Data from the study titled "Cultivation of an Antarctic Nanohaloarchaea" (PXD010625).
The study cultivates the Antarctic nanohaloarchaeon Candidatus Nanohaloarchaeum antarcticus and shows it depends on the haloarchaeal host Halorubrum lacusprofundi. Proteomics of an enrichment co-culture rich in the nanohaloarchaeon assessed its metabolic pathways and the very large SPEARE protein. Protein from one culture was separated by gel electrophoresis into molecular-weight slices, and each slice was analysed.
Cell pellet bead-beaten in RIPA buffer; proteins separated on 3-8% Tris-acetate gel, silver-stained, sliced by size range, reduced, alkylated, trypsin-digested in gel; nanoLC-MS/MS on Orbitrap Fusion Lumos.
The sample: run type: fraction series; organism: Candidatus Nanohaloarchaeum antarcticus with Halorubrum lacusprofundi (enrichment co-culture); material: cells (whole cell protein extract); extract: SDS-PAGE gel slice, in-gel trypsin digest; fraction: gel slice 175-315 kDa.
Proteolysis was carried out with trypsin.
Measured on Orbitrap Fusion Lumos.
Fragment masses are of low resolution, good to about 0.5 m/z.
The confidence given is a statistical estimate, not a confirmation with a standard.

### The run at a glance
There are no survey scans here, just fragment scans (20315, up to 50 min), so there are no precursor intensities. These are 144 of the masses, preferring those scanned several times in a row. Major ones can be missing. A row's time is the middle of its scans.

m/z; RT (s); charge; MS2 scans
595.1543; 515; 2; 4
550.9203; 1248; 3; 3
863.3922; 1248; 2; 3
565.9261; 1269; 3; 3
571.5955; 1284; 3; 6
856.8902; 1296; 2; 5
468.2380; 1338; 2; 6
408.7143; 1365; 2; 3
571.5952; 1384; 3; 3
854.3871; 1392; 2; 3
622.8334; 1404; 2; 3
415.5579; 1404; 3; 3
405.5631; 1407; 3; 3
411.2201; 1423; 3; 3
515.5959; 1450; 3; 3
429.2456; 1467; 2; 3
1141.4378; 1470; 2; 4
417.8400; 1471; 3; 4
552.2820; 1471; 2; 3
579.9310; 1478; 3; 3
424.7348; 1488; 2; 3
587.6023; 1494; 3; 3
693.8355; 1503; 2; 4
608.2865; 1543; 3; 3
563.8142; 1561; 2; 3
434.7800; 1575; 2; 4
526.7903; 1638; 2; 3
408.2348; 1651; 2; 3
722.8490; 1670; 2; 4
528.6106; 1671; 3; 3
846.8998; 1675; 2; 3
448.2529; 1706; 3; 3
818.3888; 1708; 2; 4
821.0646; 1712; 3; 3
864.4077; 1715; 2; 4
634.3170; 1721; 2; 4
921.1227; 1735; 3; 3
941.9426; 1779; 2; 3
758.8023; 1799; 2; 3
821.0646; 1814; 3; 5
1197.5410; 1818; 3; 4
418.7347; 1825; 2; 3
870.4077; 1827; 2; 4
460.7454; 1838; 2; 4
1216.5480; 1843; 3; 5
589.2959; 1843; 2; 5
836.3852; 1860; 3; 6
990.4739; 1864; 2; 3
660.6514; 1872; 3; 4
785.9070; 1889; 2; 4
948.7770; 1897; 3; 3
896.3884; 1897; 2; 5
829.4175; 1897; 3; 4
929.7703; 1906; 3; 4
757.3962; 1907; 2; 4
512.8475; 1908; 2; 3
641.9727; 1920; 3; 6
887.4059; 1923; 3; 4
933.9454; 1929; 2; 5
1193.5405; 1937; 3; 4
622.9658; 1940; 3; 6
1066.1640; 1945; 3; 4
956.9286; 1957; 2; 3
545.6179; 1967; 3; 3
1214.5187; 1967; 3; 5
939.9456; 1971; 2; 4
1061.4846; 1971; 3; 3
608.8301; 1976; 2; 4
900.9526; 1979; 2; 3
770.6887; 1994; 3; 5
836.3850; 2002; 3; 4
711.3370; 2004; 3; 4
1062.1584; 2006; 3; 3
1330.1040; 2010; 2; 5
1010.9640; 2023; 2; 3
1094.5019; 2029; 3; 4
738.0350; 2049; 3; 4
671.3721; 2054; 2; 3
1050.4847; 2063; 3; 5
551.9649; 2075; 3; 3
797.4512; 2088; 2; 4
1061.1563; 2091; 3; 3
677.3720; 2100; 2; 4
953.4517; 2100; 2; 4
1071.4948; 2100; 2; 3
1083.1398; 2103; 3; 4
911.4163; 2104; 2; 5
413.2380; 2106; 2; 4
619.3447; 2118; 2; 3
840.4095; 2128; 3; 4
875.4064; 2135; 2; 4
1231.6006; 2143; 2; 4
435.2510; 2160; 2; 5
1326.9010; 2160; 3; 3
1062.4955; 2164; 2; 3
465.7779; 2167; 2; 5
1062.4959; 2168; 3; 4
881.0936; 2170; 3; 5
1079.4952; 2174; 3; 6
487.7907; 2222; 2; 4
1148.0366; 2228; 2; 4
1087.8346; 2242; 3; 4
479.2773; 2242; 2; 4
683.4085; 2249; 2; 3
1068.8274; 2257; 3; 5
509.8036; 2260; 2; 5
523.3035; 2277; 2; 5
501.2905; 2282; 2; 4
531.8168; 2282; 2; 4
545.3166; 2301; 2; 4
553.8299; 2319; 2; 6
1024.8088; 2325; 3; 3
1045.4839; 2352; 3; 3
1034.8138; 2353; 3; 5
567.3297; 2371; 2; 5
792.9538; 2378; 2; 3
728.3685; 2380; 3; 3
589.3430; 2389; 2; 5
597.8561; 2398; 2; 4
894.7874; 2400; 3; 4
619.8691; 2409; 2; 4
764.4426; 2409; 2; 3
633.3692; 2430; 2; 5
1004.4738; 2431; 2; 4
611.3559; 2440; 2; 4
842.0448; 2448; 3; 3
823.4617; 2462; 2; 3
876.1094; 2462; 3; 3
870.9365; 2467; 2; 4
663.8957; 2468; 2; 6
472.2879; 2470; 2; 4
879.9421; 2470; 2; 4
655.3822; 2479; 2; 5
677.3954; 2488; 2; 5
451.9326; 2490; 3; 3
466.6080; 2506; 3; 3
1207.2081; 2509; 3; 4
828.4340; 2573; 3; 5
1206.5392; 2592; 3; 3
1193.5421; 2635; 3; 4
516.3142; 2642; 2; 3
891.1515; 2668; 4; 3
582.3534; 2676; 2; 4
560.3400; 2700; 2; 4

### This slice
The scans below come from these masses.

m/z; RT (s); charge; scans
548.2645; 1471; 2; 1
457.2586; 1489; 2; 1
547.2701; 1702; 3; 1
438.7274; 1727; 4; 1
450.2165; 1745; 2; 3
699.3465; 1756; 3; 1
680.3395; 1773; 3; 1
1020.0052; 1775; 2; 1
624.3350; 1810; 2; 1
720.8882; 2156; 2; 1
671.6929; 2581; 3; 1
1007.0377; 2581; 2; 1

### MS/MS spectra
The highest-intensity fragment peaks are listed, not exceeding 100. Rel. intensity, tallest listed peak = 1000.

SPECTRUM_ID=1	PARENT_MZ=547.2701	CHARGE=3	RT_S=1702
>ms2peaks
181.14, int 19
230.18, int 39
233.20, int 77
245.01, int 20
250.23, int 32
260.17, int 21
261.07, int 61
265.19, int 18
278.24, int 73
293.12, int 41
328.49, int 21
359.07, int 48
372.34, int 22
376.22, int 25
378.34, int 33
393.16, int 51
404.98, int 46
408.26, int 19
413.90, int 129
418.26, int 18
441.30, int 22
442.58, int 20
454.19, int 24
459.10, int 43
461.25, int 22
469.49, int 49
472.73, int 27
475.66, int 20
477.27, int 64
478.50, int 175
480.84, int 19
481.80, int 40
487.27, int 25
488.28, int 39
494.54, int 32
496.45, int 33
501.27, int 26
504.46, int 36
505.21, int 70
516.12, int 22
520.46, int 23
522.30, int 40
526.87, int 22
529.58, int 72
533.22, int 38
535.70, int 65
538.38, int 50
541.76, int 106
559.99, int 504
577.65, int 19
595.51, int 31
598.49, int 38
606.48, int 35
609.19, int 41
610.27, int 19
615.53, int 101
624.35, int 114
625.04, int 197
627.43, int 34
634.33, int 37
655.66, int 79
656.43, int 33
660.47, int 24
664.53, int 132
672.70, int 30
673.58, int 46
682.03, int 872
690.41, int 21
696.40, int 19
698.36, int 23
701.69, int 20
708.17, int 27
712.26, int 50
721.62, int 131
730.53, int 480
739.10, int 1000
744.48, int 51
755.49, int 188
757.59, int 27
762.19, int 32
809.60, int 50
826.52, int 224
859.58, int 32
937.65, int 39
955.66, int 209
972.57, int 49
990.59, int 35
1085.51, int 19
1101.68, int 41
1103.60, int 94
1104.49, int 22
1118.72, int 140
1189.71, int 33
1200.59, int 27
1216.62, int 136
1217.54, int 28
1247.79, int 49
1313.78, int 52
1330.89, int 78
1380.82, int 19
Peak identities: 755.49 = y6 | 378.34 = y6++ | 826.52 = y7 +A | 413.90 = y7++ | 955.66 = y8 +E | 478.50 = y8++ | 1118.72 = y9 +Y | 559.99 = y9++ | 1247.79 = y10 +E | 624.35 = y10++ | 682.03 = y11++ +D | 739.10 = y12++ +N | 278.24 = b2 +YN | 393.16 = b3 +D | 522.30 = b4 +E | 634.33 = b10++ | 937.65 = y8-H2O | 615.53 = y10-H2O++ | 376.22 = b3-NH3 | 505.21 = b4-NH3 | 250.23 = a2 | 541.76 = p-H2O+++
Possible sequences:
  YNDEYEAPRELIK (99%)

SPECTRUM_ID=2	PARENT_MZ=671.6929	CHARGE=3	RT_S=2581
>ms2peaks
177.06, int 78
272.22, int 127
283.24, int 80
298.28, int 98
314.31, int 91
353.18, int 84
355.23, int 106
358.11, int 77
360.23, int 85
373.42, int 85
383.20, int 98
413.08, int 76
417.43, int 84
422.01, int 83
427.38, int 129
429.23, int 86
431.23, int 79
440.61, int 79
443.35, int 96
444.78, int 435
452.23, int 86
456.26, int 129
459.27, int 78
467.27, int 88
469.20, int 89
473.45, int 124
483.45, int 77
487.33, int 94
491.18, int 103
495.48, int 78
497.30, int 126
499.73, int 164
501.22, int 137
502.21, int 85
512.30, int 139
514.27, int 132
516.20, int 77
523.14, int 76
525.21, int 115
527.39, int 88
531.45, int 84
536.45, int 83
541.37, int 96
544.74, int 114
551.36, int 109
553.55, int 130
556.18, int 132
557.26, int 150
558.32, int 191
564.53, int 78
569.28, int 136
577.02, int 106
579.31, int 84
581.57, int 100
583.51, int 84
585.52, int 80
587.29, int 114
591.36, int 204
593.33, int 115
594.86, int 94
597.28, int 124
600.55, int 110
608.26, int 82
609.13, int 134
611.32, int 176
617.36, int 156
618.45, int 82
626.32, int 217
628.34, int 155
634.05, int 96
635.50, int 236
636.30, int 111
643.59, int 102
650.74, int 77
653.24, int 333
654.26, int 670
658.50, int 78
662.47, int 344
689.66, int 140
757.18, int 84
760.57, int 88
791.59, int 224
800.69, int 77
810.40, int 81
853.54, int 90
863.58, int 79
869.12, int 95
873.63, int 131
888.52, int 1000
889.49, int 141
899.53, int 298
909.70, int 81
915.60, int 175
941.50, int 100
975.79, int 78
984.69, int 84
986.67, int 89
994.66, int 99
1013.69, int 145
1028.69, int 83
Peak identities: 373.42 = y3 +VVR | 591.36 = y5 +FA | 662.47 = y6 +A | 791.59 = y7 +E | 888.52 = y8 +P | 899.53 = b9 | 427.38 = b5 or y4-NH3 | 444.78 = y8++ or y4 | 889.49 = y8 isotope
Possible sequences:
  LANGAELDDLLPEAFAVVR (99%)

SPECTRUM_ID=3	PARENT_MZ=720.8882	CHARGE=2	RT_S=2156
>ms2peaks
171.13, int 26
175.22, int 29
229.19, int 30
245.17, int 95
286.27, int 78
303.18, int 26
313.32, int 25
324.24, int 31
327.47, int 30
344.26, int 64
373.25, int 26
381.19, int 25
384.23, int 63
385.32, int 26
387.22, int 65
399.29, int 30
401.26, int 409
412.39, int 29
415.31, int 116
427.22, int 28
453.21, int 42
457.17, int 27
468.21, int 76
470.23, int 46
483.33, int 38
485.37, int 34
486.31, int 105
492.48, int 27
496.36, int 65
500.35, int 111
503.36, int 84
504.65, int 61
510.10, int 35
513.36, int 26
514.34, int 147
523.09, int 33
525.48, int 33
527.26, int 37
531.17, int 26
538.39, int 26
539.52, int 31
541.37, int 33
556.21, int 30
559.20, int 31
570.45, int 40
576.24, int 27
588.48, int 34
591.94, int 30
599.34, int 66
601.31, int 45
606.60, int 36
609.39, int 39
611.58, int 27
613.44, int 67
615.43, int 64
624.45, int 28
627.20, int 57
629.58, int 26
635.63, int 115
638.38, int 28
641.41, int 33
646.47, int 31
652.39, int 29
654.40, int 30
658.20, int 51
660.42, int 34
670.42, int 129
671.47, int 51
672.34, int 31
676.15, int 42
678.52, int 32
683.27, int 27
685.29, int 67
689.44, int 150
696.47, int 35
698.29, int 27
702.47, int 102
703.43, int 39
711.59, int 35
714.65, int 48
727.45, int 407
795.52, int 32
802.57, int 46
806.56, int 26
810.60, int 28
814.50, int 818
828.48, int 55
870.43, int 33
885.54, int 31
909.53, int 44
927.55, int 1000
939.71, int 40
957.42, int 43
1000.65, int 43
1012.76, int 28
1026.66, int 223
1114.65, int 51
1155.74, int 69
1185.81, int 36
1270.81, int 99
Peak identities: 175.22 = y1 +R | 401.26 = y3 +PE | 500.35 = y4 +V | 613.44 = y5 +L | 670.42 = y6 +G | 727.45 = y7 +G | 814.50 = y8 +S | 927.55 = y9 +L | 1026.66 = y10 +V | 1155.74 = y11 +E | 1270.81 = y12 +D | 171.13 = b2 +GL | 415.31 = b4 +DE | 514.34 = b5 +V | 828.48 = b9 | 384.23 = y3-NH3 | 483.33 = y4-NH3 | 909.53 = y9-H2O | 496.36 = b5-H2O | 609.39 = b6-H2O | 696.47 = b7-H2O | 387.22 = a4 | 486.31 = a5 | 599.34 = a6 | 671.47 = y6 isotope
Possible sequences:
  GLDEVLSGGLVPER (99%)

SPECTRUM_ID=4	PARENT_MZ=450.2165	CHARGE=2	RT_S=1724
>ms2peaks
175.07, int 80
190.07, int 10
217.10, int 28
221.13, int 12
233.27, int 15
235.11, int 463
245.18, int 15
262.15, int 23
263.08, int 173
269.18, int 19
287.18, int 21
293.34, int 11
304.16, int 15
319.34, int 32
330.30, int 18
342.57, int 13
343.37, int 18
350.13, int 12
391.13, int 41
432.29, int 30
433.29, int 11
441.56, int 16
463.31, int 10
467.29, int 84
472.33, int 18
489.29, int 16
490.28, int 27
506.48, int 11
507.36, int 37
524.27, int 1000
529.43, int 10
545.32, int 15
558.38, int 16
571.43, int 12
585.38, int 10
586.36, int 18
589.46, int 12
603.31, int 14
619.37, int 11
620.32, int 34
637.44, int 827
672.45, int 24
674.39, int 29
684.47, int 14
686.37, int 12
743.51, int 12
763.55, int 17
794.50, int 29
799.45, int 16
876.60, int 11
Peak identities: 175.07 = y1 +R | 467.29 = y3 +YE | 524.27 = y4 +G | 637.44 = y5 +I | 319.34 = y5++ | 263.08 = b2 +DF | 287.18 = y2-NH3 | 507.36 = y4-NH3 | 620.32 = y5-NH3 | 235.11 = a2
Possible sequences:
  DFIGYER (99%)

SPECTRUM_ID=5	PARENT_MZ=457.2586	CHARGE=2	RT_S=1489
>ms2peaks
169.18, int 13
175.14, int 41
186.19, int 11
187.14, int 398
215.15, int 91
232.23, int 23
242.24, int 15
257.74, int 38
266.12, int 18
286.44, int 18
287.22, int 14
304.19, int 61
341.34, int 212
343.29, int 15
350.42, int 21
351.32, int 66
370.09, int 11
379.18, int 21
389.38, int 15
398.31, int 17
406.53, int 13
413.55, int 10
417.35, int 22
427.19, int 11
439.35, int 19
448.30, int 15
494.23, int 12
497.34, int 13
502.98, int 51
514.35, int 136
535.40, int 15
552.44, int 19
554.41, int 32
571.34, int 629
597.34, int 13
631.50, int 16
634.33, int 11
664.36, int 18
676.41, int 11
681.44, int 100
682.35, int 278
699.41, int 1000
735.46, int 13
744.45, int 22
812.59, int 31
Peak identities: 175.14 = y1 +R | 304.19 = y2 +E | 417.35 = y3 +I | 514.35 = y4 +P | 257.74 = y4++ | 571.34 = y5 +G | 699.41 = y6 +Q | 350.42 = y6++ | 812.59 = y7 +L | 215.15 = b2 +TL | 554.41 = y5-NH3 | 681.44 = y6-H2O | 682.35 = y6-NH3 | 341.34 = y6-H2O++ | 187.14 = a2
Possible sequences:
  TLQGPIER (99%)

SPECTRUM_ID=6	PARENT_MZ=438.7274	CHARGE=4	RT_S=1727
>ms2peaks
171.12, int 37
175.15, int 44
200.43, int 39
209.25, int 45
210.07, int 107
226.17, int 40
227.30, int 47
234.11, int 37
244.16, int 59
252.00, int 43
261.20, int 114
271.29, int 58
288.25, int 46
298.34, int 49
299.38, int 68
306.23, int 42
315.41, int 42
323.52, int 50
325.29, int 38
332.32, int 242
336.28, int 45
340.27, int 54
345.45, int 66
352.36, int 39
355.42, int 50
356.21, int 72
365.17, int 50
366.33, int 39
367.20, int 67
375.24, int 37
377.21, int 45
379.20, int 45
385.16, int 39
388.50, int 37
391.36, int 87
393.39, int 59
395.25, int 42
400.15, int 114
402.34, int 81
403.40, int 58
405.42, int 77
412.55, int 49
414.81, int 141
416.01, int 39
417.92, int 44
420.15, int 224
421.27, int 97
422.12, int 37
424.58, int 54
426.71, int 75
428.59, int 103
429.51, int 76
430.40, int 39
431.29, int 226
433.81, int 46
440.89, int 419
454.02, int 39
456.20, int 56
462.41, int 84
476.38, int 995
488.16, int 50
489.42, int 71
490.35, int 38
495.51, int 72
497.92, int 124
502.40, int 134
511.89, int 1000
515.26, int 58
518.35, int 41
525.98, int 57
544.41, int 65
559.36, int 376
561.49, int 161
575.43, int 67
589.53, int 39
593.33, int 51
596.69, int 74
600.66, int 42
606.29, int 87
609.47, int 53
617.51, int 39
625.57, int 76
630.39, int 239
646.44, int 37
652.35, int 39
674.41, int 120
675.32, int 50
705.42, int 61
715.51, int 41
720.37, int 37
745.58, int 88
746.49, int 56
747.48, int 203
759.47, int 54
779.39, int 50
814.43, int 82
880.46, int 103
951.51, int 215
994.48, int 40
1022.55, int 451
Peak identities: 261.20 = y2 +NK | 332.32 = y3 +A | 431.29 = y4 +V | 502.40 = y5 +A | 559.36 = y6 +G | 630.39 = y7 +A | 209.25 = b2 +AH | 880.46 = b8 | 440.89 = b8++ | 951.51 = b9 +A | 476.38 = b9++ | 1022.55 = b10 +A | 511.89 = b10++ | 561.49 = b11++ +V | 497.92 = b16+++ | 306.23 = b3-H2O
Possible sequences:
  AHDDRDVAAAVAGAVANK as its M+1 isotope (99%)

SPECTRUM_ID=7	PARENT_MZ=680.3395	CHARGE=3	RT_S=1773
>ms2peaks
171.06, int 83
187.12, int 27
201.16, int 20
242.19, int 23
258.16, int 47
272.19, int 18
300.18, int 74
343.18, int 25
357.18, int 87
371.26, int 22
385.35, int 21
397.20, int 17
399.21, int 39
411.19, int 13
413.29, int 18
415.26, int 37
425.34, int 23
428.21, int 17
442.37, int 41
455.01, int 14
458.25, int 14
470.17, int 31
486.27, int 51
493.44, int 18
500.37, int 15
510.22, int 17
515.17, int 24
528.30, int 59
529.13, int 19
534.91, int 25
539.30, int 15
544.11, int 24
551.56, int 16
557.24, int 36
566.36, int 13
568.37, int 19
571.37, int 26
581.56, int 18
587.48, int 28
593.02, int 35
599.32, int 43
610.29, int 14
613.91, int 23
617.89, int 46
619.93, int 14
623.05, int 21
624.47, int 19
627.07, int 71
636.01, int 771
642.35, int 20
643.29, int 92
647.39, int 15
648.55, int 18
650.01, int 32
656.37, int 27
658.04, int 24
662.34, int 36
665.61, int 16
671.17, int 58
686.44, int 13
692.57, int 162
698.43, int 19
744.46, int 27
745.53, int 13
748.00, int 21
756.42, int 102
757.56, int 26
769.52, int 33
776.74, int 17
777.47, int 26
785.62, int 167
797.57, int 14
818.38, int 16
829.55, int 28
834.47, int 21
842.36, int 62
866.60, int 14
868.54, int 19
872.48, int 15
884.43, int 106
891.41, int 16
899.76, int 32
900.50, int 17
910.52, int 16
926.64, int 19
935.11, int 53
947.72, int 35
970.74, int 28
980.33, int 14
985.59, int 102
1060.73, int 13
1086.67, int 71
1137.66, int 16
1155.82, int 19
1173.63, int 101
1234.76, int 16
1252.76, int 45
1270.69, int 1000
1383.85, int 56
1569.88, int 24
Peak identities: 399.21 = y3 +HSR | 528.30 = y4 +E | 643.29 = y5 +D | 756.42 = y6 +I | 884.43 = y7 +Q | 985.59 = y8 +T | 1086.67 = y9 +T | 1173.63 = y10 +S | 587.48 = y10++ | 1270.69 = y11 +P | 636.01 = y11++ | 1383.85 = y12 +I | 692.57 = y12++ | 1569.88 = y14 +GE | 785.62 = y14++ | 935.11 = y17++ +ADI | 970.74 = y18++ +A | 171.06 = b2 +VA | 242.19 = b3 +A | 357.18 = b4 +D | 470.17 = b5 +I | 656.37 = b7 +GE | 769.52 = b8 +I | 642.35 = b13++ | 534.91 = y9-H2O++ | 529.13 = y4 isotope | 757.56 = y6 isotope
Possible sequences:
  VAADIGEIPSTTQIDEHSR (99%)

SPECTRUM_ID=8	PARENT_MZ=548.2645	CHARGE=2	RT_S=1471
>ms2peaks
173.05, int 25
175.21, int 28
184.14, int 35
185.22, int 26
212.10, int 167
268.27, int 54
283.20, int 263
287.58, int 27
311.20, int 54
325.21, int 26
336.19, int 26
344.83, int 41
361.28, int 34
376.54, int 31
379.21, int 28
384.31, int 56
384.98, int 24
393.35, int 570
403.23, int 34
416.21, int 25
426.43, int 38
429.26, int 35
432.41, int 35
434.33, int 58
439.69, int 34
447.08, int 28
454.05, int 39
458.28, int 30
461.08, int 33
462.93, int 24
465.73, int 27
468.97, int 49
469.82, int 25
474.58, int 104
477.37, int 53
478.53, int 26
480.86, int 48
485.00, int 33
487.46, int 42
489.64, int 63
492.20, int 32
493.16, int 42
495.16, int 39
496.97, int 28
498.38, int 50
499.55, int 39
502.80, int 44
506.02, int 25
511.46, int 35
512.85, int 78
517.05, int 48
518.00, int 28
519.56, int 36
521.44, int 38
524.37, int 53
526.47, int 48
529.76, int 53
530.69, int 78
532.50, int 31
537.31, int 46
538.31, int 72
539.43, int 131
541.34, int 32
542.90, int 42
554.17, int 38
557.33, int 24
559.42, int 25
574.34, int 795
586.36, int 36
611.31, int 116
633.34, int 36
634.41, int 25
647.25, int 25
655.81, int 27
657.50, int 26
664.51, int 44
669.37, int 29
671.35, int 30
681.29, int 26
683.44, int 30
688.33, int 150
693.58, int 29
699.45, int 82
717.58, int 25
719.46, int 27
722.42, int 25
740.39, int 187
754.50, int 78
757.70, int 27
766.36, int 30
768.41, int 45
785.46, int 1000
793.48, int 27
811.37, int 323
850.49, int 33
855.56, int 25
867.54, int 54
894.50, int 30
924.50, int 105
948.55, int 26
Peak identities: 175.21 = y1 +R | 477.37 = y4 +SSQ | 574.34 = y5 +P | 785.46 = y7 +PN | 393.35 = y7++ | 948.55 = y8 +Y | 474.58 = y8++ | 311.20 = b2 +FY | 793.48 = b7 | 283.20 = a2 | 688.33 = y6 or b6-H2O | 539.43 = p-H2O++
Possible sequences:
  FYPNPSSQR (95%)

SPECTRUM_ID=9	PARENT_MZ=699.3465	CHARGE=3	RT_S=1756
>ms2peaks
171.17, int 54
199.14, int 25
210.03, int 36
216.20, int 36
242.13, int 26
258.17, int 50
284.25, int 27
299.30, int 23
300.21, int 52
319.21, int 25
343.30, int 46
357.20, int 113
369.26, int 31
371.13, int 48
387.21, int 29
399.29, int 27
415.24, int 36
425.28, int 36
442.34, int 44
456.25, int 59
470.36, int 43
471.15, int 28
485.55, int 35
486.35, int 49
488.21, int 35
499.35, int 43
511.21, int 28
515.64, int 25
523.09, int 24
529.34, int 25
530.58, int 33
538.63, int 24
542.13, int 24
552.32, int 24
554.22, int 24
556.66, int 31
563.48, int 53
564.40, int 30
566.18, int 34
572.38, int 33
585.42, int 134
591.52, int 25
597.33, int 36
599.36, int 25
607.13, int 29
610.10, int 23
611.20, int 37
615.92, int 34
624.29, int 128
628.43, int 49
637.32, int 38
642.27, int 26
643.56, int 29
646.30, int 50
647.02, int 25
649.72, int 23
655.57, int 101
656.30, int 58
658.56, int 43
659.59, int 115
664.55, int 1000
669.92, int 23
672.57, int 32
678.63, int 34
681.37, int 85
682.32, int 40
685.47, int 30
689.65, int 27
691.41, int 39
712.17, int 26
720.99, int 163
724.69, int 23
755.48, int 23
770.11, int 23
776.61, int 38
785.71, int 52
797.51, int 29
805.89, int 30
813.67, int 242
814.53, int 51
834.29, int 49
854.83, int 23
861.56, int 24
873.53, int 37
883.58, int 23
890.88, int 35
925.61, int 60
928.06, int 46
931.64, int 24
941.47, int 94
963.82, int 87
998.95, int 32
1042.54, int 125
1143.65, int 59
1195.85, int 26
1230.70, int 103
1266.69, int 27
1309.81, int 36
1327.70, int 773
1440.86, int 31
Peak identities: 456.25 = y3 +H[Carbamidomethyl]SR | 585.42 = y4 +E | 941.47 = y7 +QID | 1042.54 = y8 +T | 1143.65 = y9 +T | 572.38 = y9++ | 1230.70 = y10 +S | 615.92 = y10++ | 1327.70 = y11 +P | 664.55 = y11++ | 1440.86 = y12 +I | 720.99 = y12++ | 928.06 = y16++ | 963.82 = y17++ +A | 171.17 = b2 +VA | 242.13 = b3 +A | 357.20 = b4 +D | 470.36 = b5 +I | 656.30 = b7 +GE | 655.57 = y11-H2O++ | 813.67 = y14++ or y6
Possible sequences:
  VAADIGEIPSTTQIDEH[Carbamidomethyl]SR (50%)
  VAADIGEIPSTTQIDE[Carbamidomethyl]HSR (10%)
The doubt is over which residue is modified.

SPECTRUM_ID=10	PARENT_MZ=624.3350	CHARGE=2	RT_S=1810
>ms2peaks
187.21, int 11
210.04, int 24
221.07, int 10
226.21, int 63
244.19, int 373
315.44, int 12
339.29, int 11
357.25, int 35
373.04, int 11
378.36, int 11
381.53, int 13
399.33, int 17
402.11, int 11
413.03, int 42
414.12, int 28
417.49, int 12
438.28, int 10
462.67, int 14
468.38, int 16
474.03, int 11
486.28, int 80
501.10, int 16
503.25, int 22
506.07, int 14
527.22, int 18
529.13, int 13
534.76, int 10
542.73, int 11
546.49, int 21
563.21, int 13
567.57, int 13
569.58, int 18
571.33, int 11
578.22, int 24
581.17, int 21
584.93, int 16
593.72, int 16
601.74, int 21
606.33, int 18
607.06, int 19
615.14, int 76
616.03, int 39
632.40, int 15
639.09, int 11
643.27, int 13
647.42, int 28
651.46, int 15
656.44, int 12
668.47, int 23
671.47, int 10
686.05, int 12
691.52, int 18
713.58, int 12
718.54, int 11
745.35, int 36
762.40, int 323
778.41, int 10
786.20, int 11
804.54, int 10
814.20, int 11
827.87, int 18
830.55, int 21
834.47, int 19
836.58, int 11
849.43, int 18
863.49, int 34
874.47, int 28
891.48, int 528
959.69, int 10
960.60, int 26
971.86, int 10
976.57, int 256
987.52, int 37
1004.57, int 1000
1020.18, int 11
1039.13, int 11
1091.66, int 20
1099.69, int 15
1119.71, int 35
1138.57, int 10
Peak identities: 244.19 = y2 +PK | 357.25 = y3 +L | 486.28 = y4 +E | 647.42 = b5 | 762.40 = b6 +D | 891.48 = b7 +E | 1004.57 = b8 +L | 226.21 = y2-H2O | 960.60 = y8-H2O | 745.35 = b6-NH3 | 874.47 = b7-NH3 | 987.52 = b8-NH3 | 863.49 = a7 | 976.57 = a8
Possible sequences:
  RIEFTDELPK (99%)

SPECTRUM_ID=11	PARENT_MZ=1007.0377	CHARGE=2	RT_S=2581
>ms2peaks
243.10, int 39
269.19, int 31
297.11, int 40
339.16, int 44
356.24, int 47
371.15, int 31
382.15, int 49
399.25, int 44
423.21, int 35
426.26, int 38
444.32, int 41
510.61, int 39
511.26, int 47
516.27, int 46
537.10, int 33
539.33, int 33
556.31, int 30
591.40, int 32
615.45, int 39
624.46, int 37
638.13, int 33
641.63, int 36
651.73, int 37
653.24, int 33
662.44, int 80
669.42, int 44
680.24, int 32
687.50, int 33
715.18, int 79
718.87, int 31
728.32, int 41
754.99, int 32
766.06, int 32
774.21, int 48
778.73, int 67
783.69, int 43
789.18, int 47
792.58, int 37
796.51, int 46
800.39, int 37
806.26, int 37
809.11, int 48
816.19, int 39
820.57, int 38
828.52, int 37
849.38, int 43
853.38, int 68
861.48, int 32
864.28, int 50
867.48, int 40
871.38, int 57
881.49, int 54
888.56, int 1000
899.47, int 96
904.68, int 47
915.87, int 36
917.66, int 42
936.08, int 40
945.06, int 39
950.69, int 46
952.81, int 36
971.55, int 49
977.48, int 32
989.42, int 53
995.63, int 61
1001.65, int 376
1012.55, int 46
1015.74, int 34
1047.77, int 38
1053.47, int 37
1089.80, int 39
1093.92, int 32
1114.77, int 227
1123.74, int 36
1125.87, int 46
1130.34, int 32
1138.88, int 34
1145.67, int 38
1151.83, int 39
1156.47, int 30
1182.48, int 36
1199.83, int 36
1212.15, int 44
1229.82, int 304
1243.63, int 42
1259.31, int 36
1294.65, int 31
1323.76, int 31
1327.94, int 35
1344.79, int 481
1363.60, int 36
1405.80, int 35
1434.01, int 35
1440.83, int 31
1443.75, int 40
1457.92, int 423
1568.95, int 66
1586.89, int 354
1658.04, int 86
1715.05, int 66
Same neutral mass as scan 2, at another charge and at about the same time. Shared peaks include scan 2's b9, y5, y6 and y8.
Peak identities: 444.32 = y4 | 591.40 = y5 +F | 662.44 = y6 +A | 888.56 = y8 +PE | 1001.65 = y9 +L | 1114.77 = y10 +L | 1229.82 = y11 +D | 615.45 = y11++ | 1344.79 = y12 +D | 1457.92 = y13 +L | 1586.89 = y14 +E | 1658.04 = y15 +A | 1715.05 = y16 +G | 356.24 = b4 | 556.31 = b6 +AE | 669.42 = b7 +L | 899.47 = b9 +DD | 1012.55 = b10 +L | 1440.83 = y13-NH3 | 1568.95 = y14-H2O | 339.16 = b4-NH3 | 539.33 = b6-NH3 | 881.49 = b9-H2O | 995.63 = b10-NH3 | 1405.80 = b14-NH3 | 399.25 = a5 | 1323.76 = a13
Possible sequences:
  LANGAELDDLLPEAFAVVR (99%)

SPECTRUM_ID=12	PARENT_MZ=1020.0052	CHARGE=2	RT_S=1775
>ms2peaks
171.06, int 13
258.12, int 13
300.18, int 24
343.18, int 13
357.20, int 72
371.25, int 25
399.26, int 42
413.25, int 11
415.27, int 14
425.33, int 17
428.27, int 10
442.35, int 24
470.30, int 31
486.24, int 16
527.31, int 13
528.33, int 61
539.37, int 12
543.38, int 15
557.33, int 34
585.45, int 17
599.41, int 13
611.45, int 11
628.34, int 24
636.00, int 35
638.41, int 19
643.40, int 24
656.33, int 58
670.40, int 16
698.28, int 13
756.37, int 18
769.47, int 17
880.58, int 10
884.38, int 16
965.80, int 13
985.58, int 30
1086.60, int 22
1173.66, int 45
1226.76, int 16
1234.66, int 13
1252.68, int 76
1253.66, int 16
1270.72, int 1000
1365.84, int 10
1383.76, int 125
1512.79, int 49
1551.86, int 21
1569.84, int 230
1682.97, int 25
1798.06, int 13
The same neutral mass as scan 7, at another charge and at about the same time. Shared peaks include that scan's y5, y8, y9, y10, y11, y11++, y12 and y14.
Peak identities: 399.26 = y3 +HSR | 528.33 = y4 +E | 643.40 = y5 +D | 985.58 = y8 +TQI | 1086.60 = y9 +T | 1173.66 = y10 +S | 1270.72 = y11 +P | 636.00 = y11++ | 1383.76 = y12 +I | 1512.79 = y13 +E | 1569.84 = y14 +G | 1682.97 = y15 +I | 357.20 = b4 | 470.30 = b5 +I | 527.31 = b6 +G | 656.33 = b7 +E | 769.47 = b8 +I | 1252.68 = y11-H2O | 1551.86 = y14-H2O | 638.41 = b7-H2O | 442.35 = a5 | 628.34 = a7
Possible sequences:
  VAADIGEIPSTTQIDEHSR (99%)

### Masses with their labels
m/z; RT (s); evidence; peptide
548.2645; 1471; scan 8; FYPNPSSQR
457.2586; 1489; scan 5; TLQGPIER
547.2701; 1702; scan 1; YNDEYEAPRELIK
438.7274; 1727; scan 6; AHDDRDVAAAVAGAVANK as its M+1 isotope
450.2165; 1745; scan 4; DFIGYER
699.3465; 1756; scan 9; VAADIGEIPSTTQIDEH[Carbamidomethyl]SR (only a guess)
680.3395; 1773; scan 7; VAADIGEIPSTTQIDEHSR
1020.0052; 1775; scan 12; VAADIGEIPSTTQIDEHSR
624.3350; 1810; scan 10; RIEFTDELPK
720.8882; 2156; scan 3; GLDEVLSGGLVPER
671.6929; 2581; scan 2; LANGAELDDLLPEAFAVVR
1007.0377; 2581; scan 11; LANGAELDDLLPEAFAVVR